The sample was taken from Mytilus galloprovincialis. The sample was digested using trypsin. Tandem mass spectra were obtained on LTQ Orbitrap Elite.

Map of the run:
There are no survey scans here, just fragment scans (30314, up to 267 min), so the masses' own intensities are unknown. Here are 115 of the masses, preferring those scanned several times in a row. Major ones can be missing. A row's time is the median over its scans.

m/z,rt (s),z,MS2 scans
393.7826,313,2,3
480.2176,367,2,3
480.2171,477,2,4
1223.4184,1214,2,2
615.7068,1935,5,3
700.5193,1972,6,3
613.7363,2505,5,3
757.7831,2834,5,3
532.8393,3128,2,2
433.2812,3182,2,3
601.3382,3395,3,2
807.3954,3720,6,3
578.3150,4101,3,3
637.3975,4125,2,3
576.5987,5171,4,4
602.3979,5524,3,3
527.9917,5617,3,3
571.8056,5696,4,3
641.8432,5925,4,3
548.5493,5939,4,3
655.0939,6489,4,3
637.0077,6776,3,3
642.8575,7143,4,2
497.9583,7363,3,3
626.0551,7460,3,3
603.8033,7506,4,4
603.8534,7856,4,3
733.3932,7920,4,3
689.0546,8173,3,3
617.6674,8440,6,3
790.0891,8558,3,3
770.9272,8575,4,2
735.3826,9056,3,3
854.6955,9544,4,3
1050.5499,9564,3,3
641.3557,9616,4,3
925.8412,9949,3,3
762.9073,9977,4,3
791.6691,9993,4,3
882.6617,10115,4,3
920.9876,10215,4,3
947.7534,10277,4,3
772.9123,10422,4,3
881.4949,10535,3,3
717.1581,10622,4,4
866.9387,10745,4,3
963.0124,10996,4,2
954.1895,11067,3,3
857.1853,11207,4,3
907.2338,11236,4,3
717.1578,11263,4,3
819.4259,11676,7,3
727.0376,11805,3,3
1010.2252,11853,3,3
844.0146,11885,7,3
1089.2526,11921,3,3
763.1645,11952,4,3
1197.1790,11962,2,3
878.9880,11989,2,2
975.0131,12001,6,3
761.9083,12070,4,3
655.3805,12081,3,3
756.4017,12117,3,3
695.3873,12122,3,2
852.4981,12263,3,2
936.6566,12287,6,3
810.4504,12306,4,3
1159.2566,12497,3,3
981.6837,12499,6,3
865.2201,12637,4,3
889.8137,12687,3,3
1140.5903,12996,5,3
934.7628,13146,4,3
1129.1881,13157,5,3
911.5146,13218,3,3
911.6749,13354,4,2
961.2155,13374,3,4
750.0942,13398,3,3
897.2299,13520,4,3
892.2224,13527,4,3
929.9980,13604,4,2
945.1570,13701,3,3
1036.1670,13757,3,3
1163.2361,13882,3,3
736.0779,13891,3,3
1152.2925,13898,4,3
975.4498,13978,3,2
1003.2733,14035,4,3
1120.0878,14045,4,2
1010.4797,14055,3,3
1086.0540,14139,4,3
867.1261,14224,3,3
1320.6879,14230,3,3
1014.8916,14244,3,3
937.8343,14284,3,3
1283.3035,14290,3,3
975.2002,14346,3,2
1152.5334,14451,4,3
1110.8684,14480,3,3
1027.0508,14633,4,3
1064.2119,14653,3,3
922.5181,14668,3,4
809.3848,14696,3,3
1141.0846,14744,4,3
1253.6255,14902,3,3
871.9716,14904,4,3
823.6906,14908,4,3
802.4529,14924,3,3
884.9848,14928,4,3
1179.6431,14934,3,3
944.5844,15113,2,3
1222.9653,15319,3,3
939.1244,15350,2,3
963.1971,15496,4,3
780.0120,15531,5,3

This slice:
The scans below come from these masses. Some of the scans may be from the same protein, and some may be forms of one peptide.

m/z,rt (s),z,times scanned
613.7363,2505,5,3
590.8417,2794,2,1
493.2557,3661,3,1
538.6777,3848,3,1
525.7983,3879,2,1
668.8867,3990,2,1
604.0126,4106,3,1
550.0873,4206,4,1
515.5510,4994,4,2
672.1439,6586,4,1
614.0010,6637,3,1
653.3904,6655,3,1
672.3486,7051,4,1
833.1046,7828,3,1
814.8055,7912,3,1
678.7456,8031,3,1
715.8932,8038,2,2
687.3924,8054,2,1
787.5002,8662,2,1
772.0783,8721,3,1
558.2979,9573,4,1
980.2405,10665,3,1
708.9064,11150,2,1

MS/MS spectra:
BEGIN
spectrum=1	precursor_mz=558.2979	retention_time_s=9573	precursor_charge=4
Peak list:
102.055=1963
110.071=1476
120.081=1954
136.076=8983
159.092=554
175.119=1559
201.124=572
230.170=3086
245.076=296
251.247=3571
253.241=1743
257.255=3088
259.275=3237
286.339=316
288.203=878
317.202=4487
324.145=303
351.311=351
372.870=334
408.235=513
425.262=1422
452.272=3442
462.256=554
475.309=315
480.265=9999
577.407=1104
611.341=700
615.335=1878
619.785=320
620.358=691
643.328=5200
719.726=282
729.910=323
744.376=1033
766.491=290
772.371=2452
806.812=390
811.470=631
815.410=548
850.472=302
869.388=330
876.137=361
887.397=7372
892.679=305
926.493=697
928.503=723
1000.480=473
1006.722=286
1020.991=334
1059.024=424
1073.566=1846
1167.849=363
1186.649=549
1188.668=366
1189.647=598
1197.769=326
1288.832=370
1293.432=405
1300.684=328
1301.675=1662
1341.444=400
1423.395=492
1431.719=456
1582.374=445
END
Likeliest peptide: (tmt)-SYYEDLFDK(tmt)WHIR 99%
Assigned peaks:
ion	m/z
immonium E	102.055
immonium H	110.071
immonium F	120.081
immonium Y	136.076
immonium W	159.092
y1	175.119
intact tag	230.170
internal ED	245.076
y2	288.203
b1	317.202
internal WH	324.145
y3-NH3	408.235
y3	425.262
a2	452.272
b2-H2O	462.256
b2	480.265
y4	611.341
a3	615.335
internal FDK(tmt)	620.358
b3	643.328
y9 2+	729.910
a4	744.376
b4	772.371
b5-H2O	869.388
b5	887.397
b6	1000.480

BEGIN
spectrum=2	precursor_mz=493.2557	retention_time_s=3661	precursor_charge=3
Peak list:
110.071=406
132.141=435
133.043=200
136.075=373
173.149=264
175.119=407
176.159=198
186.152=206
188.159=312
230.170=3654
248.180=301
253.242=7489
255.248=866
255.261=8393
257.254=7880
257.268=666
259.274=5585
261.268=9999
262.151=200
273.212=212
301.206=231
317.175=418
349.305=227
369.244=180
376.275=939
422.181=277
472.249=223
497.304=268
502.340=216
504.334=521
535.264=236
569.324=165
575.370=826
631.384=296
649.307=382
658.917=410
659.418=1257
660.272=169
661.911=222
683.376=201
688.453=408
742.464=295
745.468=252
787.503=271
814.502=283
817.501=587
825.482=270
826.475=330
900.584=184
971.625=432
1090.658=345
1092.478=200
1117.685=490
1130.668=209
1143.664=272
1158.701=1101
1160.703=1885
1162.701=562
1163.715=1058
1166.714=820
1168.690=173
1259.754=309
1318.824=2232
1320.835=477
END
Likeliest peptide: (tmt)-RQWENLC(cam)SR 90%
Assigned peaks:
ion	m/z
immonium C(cam)	133.043
y1	175.119
intact tag	230.170
y2	262.151
y3	422.181
b5 2+	472.249
b2-NH3	497.304
y4	535.264
y5	649.307
b3-NH3	683.376
y8	1092.478

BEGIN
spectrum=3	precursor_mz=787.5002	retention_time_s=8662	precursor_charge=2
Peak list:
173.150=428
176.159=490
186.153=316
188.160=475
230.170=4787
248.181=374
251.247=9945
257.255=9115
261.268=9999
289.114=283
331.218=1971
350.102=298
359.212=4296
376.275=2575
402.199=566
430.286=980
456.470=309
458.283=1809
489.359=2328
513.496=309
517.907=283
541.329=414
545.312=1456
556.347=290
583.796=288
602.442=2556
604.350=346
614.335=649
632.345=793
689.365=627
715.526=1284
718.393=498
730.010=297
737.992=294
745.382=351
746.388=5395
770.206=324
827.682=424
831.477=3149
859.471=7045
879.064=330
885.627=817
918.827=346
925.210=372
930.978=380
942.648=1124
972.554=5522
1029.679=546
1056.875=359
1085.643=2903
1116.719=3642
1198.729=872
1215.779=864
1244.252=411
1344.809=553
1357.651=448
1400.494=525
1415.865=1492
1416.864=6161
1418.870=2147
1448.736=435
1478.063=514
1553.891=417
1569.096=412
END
Likeliest peptide: (tmt)-EVSSGGIILLK(tmt) 99%
Assigned peaks:
ion	m/z
intact tag	230.170
internal SSGG	289.114
a1	331.218
b1	359.212
y1	376.275
a2	430.286
b2	458.283
y2	489.359
b3	545.312
y3	602.442
a4	604.350
b4-H2O	614.335
b4	632.345
b5	689.365
y4	715.526
a6	718.393
b6	746.388
a7	831.477
b7	859.471
y6	885.627
y7	942.648
b8	972.554
y8	1029.679
b9	1085.643
y9	1116.719
b10	1198.729
y10	1215.779

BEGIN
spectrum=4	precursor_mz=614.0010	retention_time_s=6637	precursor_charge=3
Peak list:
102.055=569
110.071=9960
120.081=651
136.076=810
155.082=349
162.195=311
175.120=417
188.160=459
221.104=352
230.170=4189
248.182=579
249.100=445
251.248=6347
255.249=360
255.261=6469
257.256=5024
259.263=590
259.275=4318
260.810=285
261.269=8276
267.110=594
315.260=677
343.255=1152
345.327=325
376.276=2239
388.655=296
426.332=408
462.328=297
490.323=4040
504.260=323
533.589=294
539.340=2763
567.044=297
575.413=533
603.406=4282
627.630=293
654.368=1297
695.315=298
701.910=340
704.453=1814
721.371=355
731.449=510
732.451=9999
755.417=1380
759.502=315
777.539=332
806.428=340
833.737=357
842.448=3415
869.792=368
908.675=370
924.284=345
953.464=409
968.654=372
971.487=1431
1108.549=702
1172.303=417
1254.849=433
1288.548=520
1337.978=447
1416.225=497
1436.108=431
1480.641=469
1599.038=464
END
Likeliest peptide: (tmt)-IFLEHESTDYK(tmt) 99%
Assigned peaks:
ion	m/z
immonium E	102.055
immonium H	110.071
immonium F	120.081
immonium Y	136.076
intact tag	230.170
internal EH-H2O	249.100
internal EH	267.110
a1	315.260
b1	343.255
y1	376.276
a2	462.328
b2	490.323
y2	539.340
a3	575.413
b3	603.406
y3	654.368
a4	704.453
b4	732.451
y4	755.417
y5	842.448
y6	971.487
y7	1108.549

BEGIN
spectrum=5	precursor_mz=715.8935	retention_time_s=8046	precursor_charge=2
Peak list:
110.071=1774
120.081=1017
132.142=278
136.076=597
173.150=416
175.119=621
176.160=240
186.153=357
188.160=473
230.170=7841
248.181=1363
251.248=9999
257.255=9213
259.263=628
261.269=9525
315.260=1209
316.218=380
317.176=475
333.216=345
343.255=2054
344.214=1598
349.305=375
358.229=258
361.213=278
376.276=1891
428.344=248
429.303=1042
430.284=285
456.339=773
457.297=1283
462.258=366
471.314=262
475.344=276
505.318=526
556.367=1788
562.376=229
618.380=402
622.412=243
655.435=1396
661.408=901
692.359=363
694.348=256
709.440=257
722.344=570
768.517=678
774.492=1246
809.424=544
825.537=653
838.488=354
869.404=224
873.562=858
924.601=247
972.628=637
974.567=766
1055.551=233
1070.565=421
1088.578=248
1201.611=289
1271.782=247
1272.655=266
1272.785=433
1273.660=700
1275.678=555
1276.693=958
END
Likeliest peptide: (tmt)-MTMEFSK(tmt)V 90%
Assigned peaks:
ion	m/z
immonium F	120.081
intact tag	230.170
a1	333.216
b1	361.213
b2	462.258
y2	475.344
y3	562.376
a4	694.348
y4	709.440
b4	722.344
y5	838.488
b5	869.404
y7	1070.565
Likely interfering peptide: (tmt)-NIVVLGVEK(tmt) (2+, m/z 714.96): y1 376.276, b2 457.297, y2 505.318, b3 556.367, b4 655.435, y4 661.408, b5 768.517, y5 774.492, b6 825.537, y6 873.562, y7 972.628

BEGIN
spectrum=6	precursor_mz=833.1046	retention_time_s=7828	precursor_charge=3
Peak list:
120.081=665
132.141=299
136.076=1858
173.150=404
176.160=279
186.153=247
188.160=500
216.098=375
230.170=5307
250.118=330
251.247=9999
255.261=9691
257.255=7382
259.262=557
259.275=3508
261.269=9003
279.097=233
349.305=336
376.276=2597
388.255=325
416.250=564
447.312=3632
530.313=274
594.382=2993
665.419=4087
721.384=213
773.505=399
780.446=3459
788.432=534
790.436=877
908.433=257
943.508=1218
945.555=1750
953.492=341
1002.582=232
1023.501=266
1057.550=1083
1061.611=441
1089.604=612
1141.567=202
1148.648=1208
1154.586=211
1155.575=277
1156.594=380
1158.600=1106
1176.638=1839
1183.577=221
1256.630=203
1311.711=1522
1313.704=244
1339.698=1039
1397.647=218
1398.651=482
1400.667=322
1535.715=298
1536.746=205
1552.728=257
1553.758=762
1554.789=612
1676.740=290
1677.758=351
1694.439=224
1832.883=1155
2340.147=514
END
Likeliest peptide: (tmt)-WK(tmt)GDGSSYTNYDAFAK(tmt) 99%
Assigned peaks:
ion	m/z
immonium F	120.081
immonium Y	136.076
intact tag	230.170
y1	376.276
a1	388.255
b1	416.250
y2	447.312
internal K(tmt)GD	530.313
y3	594.382
y4	665.419
b2	773.505
y5	780.446
b12-NH3 2+	908.433
y6	943.508
b4	945.555
b5	1002.582
y7	1057.550
a6	1061.611
b6	1089.604
y8-NH3	1141.567
a7	1148.648
y8	1158.600
b7	1176.638
a8	1311.711
b8	1339.698
y12-NH3	1535.715
b10	1554.789
b12	1832.883

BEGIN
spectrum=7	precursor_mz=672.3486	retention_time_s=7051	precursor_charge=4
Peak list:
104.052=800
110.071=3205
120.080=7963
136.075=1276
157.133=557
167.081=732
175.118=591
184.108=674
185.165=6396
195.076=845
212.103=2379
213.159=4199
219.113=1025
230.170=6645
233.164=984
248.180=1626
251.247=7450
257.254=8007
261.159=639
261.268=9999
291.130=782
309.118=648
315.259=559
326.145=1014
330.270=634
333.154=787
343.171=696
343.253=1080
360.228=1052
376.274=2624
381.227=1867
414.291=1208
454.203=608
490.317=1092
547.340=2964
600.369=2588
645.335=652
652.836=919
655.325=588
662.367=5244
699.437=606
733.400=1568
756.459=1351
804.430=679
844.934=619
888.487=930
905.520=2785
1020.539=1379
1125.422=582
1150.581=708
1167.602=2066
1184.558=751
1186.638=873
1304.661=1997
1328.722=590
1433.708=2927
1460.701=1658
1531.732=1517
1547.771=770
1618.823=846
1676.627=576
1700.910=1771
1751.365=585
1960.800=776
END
Likeliest peptide: VLFANPNNQAAIEHFDQMK(tmt)NR 90%
Assigned peaks:
ion	m/z
immonium M	104.052
immonium H	110.071
immonium F	120.080
y1	175.118
a2	185.165
b2	213.159
intact tag	230.170
internal NPN	326.145
internal FAN	333.154
b3	360.228
internal PNNQ	454.203
y8 2+	652.836
y12 2+	844.934
y5-NH3	888.487
y5	905.520
y6	1020.539
y7-NH3	1150.581
y7	1167.602
y8	1304.661
y9	1433.708

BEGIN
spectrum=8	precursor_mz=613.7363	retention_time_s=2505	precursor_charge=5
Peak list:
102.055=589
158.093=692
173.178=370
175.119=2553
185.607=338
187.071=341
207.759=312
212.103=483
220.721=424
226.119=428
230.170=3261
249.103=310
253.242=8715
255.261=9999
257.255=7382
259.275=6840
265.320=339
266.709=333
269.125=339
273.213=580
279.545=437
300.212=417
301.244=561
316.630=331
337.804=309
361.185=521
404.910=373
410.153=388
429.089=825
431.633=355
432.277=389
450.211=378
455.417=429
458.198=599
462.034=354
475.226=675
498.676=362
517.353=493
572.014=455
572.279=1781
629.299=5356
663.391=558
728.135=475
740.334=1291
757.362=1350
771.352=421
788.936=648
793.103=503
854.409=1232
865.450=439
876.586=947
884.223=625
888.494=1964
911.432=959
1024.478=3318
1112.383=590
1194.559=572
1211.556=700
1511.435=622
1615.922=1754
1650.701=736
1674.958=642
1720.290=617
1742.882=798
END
Likeliest peptide: (tmt)-GK(tmt)SGK(tmt)PGQVGDRGEP(ox)GPQGPNGER 40%; alternatively something else 60%
Assigned peaks:
ion	m/z
immonium E	102.055
y1-NH3	158.093
y1	175.119
intact tag	230.170
internal GPN	269.125
y3	361.185
y4-NH3	458.198
y4	475.226
y5	572.279
y6	629.299
y7-NH3	740.334
y7	757.362
y8	854.409
y9	911.432
y10	1024.478

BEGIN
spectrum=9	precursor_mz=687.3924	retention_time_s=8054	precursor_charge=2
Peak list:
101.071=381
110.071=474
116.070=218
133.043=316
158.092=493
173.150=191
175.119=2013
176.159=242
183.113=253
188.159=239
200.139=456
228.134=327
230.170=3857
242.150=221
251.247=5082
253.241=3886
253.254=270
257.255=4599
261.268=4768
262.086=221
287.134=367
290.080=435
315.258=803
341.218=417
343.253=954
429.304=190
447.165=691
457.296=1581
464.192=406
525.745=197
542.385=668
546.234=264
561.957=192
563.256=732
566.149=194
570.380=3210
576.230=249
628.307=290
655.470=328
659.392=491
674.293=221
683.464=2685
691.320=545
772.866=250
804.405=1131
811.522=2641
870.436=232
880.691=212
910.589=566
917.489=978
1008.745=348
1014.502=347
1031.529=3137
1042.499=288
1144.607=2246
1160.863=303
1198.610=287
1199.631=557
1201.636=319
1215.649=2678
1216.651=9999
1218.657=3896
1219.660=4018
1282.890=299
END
Likeliest peptide: (tmt)-LNLLQVC(cam)ER 99%
Assigned peaks:
ion	m/z
immonium Q	101.071
immonium C(cam)	133.043
y1-NH3	158.092
y1	175.119
intact tag	230.170
y2-NH3	287.134
a1	315.258
internal NLL	341.218
b1	343.253
a2	429.304
y3-NH3	447.165
b2	457.296
y3	464.192
a3	542.385
y4-NH3	546.234
y4	563.256
b3	570.380
a4	655.470
y5-NH3	674.293
b4	683.464
y5	691.320
y6	804.405
b5	811.522
b6	910.589
y7	917.489
y8-NH3	1014.502
y8	1031.529

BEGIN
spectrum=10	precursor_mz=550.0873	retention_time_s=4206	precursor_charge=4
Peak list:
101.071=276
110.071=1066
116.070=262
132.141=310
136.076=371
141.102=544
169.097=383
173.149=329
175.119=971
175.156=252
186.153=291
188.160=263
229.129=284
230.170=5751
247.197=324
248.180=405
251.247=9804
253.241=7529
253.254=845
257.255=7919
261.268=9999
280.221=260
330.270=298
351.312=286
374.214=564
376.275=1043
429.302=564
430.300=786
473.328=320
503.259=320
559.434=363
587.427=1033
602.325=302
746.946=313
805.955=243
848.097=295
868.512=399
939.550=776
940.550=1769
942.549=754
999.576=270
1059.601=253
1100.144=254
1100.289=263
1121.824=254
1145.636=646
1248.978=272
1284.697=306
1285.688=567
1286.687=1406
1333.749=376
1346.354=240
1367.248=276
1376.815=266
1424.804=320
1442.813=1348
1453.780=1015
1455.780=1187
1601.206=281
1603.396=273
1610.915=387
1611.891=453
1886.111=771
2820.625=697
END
Likeliest peptide: (tmt)-K(tmt)PAPTVEGK(tmt)VEQAR 90%
Assigned peaks:
ion	m/z
immonium Q	101.071
y1	175.119
y2-NH3	229.129
intact tag	230.170
y3	374.214
y4	503.259
a1	559.434
b1	587.427
y5	602.325
y13 2+	805.955
y6-NH3	942.549
y7-NH3	999.576
y8	1145.636
y11-H2O	1424.804
y11	1442.813
y13	1610.915

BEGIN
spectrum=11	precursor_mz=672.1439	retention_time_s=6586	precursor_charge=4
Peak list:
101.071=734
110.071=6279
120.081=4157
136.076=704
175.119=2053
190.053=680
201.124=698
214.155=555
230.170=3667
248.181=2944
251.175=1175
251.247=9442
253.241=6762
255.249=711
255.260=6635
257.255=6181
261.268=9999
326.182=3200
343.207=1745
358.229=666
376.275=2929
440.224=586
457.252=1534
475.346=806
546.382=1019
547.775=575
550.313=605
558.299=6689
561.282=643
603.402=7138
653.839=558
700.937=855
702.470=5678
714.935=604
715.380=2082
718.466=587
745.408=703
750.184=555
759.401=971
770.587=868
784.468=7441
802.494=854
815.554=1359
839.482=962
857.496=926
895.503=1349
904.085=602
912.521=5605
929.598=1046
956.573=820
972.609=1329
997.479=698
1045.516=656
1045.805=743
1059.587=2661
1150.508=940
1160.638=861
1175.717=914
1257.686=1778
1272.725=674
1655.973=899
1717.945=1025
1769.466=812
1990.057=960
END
Likeliest peptide: (tmt)-K(tmt)EK(tmt)EPEPTFQILTNPAR 99%
Assigned peaks:
ion	m/z
immonium Q	101.071
immonium F	120.081
y1	175.119
intact tag	230.170
y3-NH3	326.182
y3	343.207
y4-NH3	440.224
y4	457.252
y5	558.299
b6 2+	714.935
y7	784.468
y8-NH3	895.503
y8	912.521
y9	1059.587
y10	1160.638
y11	1257.686

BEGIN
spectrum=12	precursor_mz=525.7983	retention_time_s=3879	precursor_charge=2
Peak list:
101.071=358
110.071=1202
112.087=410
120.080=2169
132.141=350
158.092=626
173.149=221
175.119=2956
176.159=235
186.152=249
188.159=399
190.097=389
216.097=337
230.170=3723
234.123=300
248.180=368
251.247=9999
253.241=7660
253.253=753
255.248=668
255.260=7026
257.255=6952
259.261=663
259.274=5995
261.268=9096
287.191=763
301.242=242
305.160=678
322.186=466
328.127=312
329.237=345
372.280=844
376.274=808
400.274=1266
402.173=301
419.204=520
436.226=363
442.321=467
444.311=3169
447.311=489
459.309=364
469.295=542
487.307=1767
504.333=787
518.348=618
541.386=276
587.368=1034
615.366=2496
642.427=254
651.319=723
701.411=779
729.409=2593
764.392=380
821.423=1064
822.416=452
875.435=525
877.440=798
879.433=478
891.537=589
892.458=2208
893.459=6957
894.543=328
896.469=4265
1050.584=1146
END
Likeliest peptide: (tmt)-GLSQNFR 99%
Assigned peaks:
ion	m/z
immonium Q	101.071
immonium R-NH3	112.087
immonium F	120.080
y1-NH3	158.092
y1	175.119
intact tag	230.170
b1	287.191
y2-NH3	305.160
y2	322.186
a2	372.280
b2	400.274
y3-NH3	419.204
y3	436.226
a3	459.309
b3-H2O	469.295
b3	487.307
a4	587.368
b4	615.366
y5	651.319
a5	701.411
b5	729.409
prec	1050.584

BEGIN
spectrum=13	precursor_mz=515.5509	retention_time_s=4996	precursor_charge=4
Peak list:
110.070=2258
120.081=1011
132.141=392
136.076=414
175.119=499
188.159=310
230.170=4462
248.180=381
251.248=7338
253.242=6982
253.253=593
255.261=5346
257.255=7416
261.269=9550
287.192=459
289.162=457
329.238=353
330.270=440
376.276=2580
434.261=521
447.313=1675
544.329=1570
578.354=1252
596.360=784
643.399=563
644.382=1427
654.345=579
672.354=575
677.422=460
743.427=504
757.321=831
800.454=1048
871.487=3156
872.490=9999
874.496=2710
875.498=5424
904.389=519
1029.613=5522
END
Likeliest peptide: (tmt)-VISDK(tmt)HEDVMAK(tmt) 90%
Assigned peaks:
ion	m/z
immonium H	110.070
intact tag	230.170
b1	329.238
y1	376.276
y2	447.313
y3	578.354
b4	644.382
y4	677.422

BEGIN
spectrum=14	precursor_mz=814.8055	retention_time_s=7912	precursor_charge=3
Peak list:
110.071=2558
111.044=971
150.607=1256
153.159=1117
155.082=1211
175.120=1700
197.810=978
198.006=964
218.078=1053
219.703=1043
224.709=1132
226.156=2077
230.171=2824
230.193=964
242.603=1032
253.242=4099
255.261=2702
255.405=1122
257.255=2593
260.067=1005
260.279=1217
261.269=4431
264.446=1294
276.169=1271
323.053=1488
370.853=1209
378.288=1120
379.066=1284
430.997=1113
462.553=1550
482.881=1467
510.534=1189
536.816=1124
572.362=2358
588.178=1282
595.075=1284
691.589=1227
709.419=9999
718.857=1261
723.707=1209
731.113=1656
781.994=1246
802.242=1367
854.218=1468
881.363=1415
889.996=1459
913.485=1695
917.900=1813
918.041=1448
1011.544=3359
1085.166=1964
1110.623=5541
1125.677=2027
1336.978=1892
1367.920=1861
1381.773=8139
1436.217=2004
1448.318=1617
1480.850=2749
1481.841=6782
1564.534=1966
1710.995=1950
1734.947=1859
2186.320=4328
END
Likeliest peptide: (tmt)-IQTHPGVVGTIVVNNEGIPIR 90%
Assigned peaks:
ion	m/z
immonium H	110.071
y1	175.120
intact tag	230.171
b3	572.362
b4	709.419
y9	1011.544
y10	1110.623
y13	1381.773
y14	1480.850

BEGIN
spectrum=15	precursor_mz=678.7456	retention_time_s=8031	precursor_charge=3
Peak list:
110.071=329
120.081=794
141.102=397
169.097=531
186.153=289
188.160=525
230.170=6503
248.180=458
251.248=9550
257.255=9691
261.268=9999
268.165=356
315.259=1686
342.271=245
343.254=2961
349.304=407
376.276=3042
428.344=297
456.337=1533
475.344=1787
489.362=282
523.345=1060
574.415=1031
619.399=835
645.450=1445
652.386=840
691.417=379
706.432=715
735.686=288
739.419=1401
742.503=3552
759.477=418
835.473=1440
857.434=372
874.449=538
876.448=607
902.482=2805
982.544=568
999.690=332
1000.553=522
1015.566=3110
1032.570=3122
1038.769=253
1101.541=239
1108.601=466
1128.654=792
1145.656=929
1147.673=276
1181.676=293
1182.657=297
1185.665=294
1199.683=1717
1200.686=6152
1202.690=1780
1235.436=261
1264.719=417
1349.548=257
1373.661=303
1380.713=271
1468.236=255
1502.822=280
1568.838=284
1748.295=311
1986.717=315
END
Likeliest peptide: (tmt)-GK(tmt)DASDLFPAVVK(tmt) 99%
Assigned peaks:
ion	m/z
immonium F	120.081
intact tag	230.170
internal PAV	268.165
y1	376.276
y2	475.344
y3	574.415
y4	645.450
y5	742.503
b3	759.477
b6	1032.570
b7	1145.656
Likely interfering peptide: (tmt)-IIYSEFK(tmt) (2+, m/z 679.41): b2 456.337, y2 523.345, b3 619.399, y3 652.386, b4 706.432, y4 739.419, b5 835.473, y5 902.482, b6 982.544, y6 1015.566

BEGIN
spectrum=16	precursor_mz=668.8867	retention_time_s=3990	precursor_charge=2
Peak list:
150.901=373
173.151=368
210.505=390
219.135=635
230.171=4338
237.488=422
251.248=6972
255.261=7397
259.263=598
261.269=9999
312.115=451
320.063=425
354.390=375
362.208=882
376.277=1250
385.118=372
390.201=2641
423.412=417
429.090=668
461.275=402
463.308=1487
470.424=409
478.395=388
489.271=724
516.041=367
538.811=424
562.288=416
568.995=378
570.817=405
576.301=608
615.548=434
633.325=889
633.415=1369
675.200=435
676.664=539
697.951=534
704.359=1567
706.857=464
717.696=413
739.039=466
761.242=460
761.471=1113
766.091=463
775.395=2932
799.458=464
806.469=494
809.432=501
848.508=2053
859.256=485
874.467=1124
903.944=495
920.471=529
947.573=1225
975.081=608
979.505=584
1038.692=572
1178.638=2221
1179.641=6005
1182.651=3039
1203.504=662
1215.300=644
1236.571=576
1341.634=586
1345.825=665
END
Likeliest peptide: (tmt)-C(cam)VSGAAVSK(tmt) 99%
Assigned peaks:
ion	m/z
intact tag	230.171
a1	362.208
y1	376.277
b1	390.201
a2	461.275
y2	463.308
b2	489.271
b3	576.301
b4	633.325
y4	633.415
b5	704.359
y6	761.471
b6	775.395
y7	848.508
b7	874.467
y8	947.573

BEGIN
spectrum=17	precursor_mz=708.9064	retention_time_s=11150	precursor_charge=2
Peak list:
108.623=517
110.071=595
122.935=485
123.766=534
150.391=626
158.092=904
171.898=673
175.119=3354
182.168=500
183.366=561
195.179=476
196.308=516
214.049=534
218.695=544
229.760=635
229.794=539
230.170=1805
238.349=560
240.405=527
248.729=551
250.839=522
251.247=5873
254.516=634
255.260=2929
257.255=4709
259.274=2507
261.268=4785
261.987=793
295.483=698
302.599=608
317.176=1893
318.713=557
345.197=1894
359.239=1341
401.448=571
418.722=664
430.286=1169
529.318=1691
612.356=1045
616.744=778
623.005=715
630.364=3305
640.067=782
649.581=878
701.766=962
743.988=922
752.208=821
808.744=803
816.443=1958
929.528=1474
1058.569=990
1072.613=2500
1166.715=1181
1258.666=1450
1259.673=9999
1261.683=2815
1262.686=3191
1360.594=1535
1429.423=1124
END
Likeliest peptide: (tmt)-DIATWIELAR 99%
Assigned peaks:
ion	m/z
y1-NH3	158.092
y1	175.119
intact tag	230.170
b1	345.197
y3	359.239
a2	430.286
b3	529.318
b4-H2O	612.356
b4	630.364
b5	816.443
b6	929.528
b7	1058.569
y9	1072.613

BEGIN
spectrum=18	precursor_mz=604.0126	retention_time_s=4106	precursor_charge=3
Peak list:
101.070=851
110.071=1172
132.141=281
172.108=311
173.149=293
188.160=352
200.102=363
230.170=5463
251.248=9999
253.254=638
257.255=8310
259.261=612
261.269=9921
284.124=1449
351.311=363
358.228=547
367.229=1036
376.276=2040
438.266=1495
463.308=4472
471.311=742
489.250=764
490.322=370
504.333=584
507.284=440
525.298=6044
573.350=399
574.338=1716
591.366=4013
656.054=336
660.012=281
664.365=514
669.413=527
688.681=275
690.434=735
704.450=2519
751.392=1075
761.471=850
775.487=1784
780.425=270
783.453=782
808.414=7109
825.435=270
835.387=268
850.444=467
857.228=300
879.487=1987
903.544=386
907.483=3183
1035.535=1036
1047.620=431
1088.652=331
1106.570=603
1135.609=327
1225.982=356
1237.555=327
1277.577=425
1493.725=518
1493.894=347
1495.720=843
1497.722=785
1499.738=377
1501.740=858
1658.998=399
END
Likeliest peptide: (tmt)-HASPEGVQALQSK(tmt) 99%
Assigned peaks:
ion	m/z
immonium Q	101.070
immonium H	110.071
internal QA-CO	172.108
internal QA	200.102
intact tag	230.170
internal PEG	284.124
b1	367.229
y1	376.276
b2	438.266
y2	463.308
b3-H2O	507.284
b3	525.298
y3-H2O	573.350
y3-NH3	574.338
y3	591.366
y4	704.450
b5	751.392
y5	775.487
a6	780.425
b6	808.414
a7	879.487
y6	903.544
b7	907.483
b8	1035.535
b9	1106.570
Likely interfering peptide: (tmt)-QLPTNHQASLNK(tmt) (3+, m/z 603.68): b2 471.311, y2 490.322, b4 669.413, y4 690.434, y5 761.471, b5 783.453

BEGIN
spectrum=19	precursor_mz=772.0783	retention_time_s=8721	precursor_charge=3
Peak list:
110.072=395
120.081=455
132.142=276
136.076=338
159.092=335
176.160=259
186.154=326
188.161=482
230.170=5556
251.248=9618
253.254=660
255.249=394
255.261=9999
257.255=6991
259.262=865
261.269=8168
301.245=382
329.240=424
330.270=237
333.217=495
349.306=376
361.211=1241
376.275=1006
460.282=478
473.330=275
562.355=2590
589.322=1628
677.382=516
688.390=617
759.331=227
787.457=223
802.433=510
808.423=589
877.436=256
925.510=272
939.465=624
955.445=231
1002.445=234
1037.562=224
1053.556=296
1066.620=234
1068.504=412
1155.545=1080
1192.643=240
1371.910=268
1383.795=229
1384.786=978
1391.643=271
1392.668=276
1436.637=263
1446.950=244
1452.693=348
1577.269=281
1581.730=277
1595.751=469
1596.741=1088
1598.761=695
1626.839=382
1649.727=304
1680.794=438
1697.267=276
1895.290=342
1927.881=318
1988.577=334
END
Likeliest peptide: (tmt)-MVEVNK(tmt)SEMMDWK(tmt) 99%
Assigned peaks:
ion	m/z
immonium W	159.092
intact tag	230.170
a1	333.217
b1	361.211
y1	376.275
b2	460.282
y2	562.355
b3	589.322
y3	677.382
b4	688.390
b5	802.433
y4	808.423
y5	939.465
y6	1068.504
y7	1155.545
y9	1626.839

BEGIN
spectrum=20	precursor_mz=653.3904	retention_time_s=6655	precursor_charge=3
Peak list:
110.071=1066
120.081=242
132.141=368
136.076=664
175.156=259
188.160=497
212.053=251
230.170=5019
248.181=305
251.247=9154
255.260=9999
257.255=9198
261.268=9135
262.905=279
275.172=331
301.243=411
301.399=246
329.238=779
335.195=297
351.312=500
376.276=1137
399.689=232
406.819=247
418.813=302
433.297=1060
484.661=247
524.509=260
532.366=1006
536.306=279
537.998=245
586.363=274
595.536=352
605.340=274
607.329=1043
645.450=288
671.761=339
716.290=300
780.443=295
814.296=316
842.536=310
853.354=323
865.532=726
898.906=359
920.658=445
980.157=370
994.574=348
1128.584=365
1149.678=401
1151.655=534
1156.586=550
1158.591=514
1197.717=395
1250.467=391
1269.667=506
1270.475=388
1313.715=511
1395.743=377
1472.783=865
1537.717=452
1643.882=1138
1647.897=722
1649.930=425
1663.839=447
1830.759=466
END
Likeliest peptide: (tmt)-VYDK(tmt)EGYIVGK(tmt) 90%
Assigned peaks:
ion	m/z
immonium Y	136.076
intact tag	230.170
a1	301.243
b1	329.238
y1	376.276
y2	433.297
y3	532.366
b3	607.329
y4	645.450
y6	865.532
y7	994.574
b7	1313.715

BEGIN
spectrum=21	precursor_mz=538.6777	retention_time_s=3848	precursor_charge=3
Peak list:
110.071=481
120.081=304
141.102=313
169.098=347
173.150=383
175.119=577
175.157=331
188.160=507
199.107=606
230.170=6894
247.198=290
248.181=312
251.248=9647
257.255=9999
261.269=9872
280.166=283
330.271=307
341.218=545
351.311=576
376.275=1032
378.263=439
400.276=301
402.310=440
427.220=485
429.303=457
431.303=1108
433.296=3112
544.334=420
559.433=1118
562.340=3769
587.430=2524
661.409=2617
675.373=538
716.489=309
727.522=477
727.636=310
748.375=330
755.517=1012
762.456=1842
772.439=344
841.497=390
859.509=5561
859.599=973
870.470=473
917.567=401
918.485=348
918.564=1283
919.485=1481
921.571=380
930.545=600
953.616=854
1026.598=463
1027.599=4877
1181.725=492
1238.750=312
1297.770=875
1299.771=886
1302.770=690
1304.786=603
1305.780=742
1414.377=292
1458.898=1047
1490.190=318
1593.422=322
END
Relative to scan 10, the neutral mass is about 583.31 Da lighter. Shared peaks include that scan's b1. Moved by the same mass: scan 10's y8 to 562.340 (y3 here), y11 to 859.509 (y6 here), y13 to 1027.599 (y8 here).
Likeliest peptide: (tmt)-K(tmt)PAPTVEGK(tmt) 99%
Assigned peaks:
ion	m/z
intact tag	230.170
y1	376.275
b3 2+	378.263
internal PTVE	427.220
y2	433.296
y3-H2O	544.334
a1	559.433
y3	562.340
b1	587.430
y4	661.409
a3	727.522
b3	755.517
y5	762.456
y6-H2O	841.497
y6	859.509
y7	930.545
b5	953.616
y8	1027.599
b7	1181.725
b8	1238.750

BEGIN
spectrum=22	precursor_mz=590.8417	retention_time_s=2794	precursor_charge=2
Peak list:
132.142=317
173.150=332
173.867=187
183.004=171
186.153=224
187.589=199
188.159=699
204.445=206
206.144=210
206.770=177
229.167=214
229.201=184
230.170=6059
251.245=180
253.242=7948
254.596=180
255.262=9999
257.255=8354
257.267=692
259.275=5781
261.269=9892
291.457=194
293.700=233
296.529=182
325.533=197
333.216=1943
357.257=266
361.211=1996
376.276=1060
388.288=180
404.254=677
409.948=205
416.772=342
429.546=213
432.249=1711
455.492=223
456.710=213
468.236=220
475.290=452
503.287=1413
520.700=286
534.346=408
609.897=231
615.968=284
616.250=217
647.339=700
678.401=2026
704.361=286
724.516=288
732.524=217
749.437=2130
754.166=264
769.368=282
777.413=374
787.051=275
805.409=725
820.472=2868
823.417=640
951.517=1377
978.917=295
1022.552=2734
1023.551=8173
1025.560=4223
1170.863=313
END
Likeliest peptide: (tmt)-MAASGGTK(tmt) 99%
Assigned peaks:
ion	m/z
intact tag	230.170
a1	333.216
b1	361.211
y1	376.276
a2	404.254
b2	432.249
a3	475.290
b3	503.287
y3	534.346
b5	647.339
y5	678.401
b6	704.361
y6	749.437
a7	777.413
b7	805.409
y7	820.472

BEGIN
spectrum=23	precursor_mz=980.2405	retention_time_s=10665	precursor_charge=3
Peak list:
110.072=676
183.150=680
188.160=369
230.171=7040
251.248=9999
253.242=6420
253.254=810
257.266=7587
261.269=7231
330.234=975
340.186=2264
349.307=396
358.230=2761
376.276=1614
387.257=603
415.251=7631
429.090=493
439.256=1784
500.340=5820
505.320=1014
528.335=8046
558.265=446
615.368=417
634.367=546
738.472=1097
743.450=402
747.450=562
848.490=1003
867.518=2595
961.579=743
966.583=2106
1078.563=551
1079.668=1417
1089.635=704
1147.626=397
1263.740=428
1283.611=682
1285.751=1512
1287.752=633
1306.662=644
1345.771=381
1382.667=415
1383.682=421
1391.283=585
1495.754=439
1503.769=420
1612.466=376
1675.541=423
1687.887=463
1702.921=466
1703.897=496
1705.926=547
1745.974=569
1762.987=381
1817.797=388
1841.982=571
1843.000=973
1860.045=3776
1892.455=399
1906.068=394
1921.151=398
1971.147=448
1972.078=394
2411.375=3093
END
Likeliest peptide: (tmt)-QGIPIEVIPSAYRPVQLTLEEK(tmt) 99%
Assigned peaks:
ion	m/z
intact tag	230.171
a1	330.234
internal PIE	340.186
b1	358.230
y1	376.276
a2	387.257
b2	415.251
internal PIEV	439.256
a3	500.340
y2	505.320
b3	528.335
y3	634.367
b5	738.472
y4	747.450
y5	848.490
b6	867.518
y6	961.579
b7	966.583
b8	1079.668
y7	1089.635
y9	1285.751
y13-NH3	1745.974
y13	1762.987
y14	1860.045
y19	2411.375

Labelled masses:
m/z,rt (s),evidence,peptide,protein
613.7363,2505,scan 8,(tmt)-GK(tmt)SGK(tmt)PGQVGDRGEP(ox)GPQGPNGER (only a guess),"Collagen, type V/XI/XXIV/XXVII, alpha (A0A8B6G747), if the peptide is right"
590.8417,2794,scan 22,(tmt)-MAASGGTK(tmt),Uncharacterized protein (A0A8B6HEA1)
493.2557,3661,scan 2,(tmt)-RQWENLC(cam)SR,Nesprin-1 (A0A8B6GHV0)
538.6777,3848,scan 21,(tmt)-K(tmt)PAPTVEGK(tmt),Vinculin (A0A8B6BJ49)
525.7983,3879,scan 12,(tmt)-GLSQNFR,Nesprin-1 (A0A8B6GHV0)
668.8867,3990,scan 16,(tmt)-C(cam)VSGAAVSK(tmt),a variant or close relative of Thiaminase-2/PQQC domain-containing protein (A0A8B6EB99)
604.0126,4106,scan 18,(tmt)-HASPEGVQALQSK(tmt),Nesprin-1 (A0A8B6GHV0)
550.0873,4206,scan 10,(tmt)-K(tmt)PAPTVEGK(tmt)VEQAR,Vinculin (A0A8B6BJ49)
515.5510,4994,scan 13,(tmt)-VISDK(tmt)HEDVMAK(tmt),26S proteasome regulatory subunit N2 (A0A8B6GSK5)
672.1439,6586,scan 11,(tmt)-K(tmt)EK(tmt)EPEPTFQILTNPAR,26S proteasome regulatory subunit N2 (A0A8B6GSK5)
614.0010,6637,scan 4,(tmt)-IFLEHESTDYK(tmt),a variant or close relative of Thiaminase-2/PQQC domain-containing protein (A0A8B6EB99)
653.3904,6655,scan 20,(tmt)-VYDK(tmt)EGYIVGK(tmt),"Collagen, type V/XI/XXIV/XXVII, alpha (A0A8B6G747)"
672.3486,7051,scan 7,VLFANPNNQAAIEHFDQMK(tmt)NR,Vinculin (A0A8B6BJ49)
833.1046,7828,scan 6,(tmt)-WK(tmt)GDGSSYTNYDAFAK(tmt),Uncharacterized protein (A0A8B6BMA1)
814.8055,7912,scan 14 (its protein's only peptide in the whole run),(tmt)-IQTHPGVVGTIVVNNEGIPIR,Roadblock/LAMTOR2 domain-containing protein (A0A3L5TS79) (rests on one peptide)
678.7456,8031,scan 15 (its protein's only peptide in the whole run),(tmt)-GK(tmt)DASDLFPAVVK(tmt),AP-3 complex subunit beta (A0A8B6DV25) (rests on one peptide)
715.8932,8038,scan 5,(tmt)-MTMEFSK(tmt)V,Uncharacterized protein (A0A8B6BMA1)
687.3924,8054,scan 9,(tmt)-LNLLQVC(cam)ER,Vinculin (A0A8B6BJ49)
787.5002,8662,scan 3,(tmt)-EVSSGGIILLK(tmt),26S proteasome regulatory subunit N2 (A0A8B6GSK5)
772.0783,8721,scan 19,(tmt)-MVEVNK(tmt)SEMMDWK(tmt),Uncharacterized protein (A0A8B6BMA1)
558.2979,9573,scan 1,(tmt)-SYYEDLFDK(tmt)WHIR,Thiaminase-2/PQQC domain-containing protein (A0A8B6EB99)
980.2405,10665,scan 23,(tmt)-QGIPIEVIPSAYRPVQLTLEEK(tmt),Ribose-5-phosphate isomerase (A0A8B6FAZ7)
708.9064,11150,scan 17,(tmt)-DIATWIELAR,DNA-dependent protein kinase catalytic subunit (A0A8B6EEW0)

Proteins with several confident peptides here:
- Scans 1, 4 and 16: 3 peptides of Thiaminase-2/PQQC domain-containing protein (MGAL_10B065752, A0A8B6EB99) or of its close relatives.
- Scans 2, 12 and 18: 3 peptides of Nesprin-1 (MGAL_10B092269, A0A8B6GHV0). These scans cover residues 1525-1531, 1547-1555 and 1742-1754 of its 2602 residues.
- Scans 3, 11 and 13: 3 peptides of 26S proteasome regulatory subunit N2 (MGAL_10B062801, A0A8B6GSK5). These scans cover residues 118-129, 290-306 and 328-338 of its 376 residues.
- Scans 5, 6 and 19: 3 peptides of Uncharacterized protein (MGAL_10B091240, A0A8B6BMA1). These scans cover residues 8-23, 95-107 and 133-140 of its 140 residues.
- Scans 7, 9, 10 and 21: 4 peptides of Vinculin (MGAL_10B058989, A0A8B6BJ49). These scans cover residues 380-393, 574-594 and 871-879 of its 972 residues.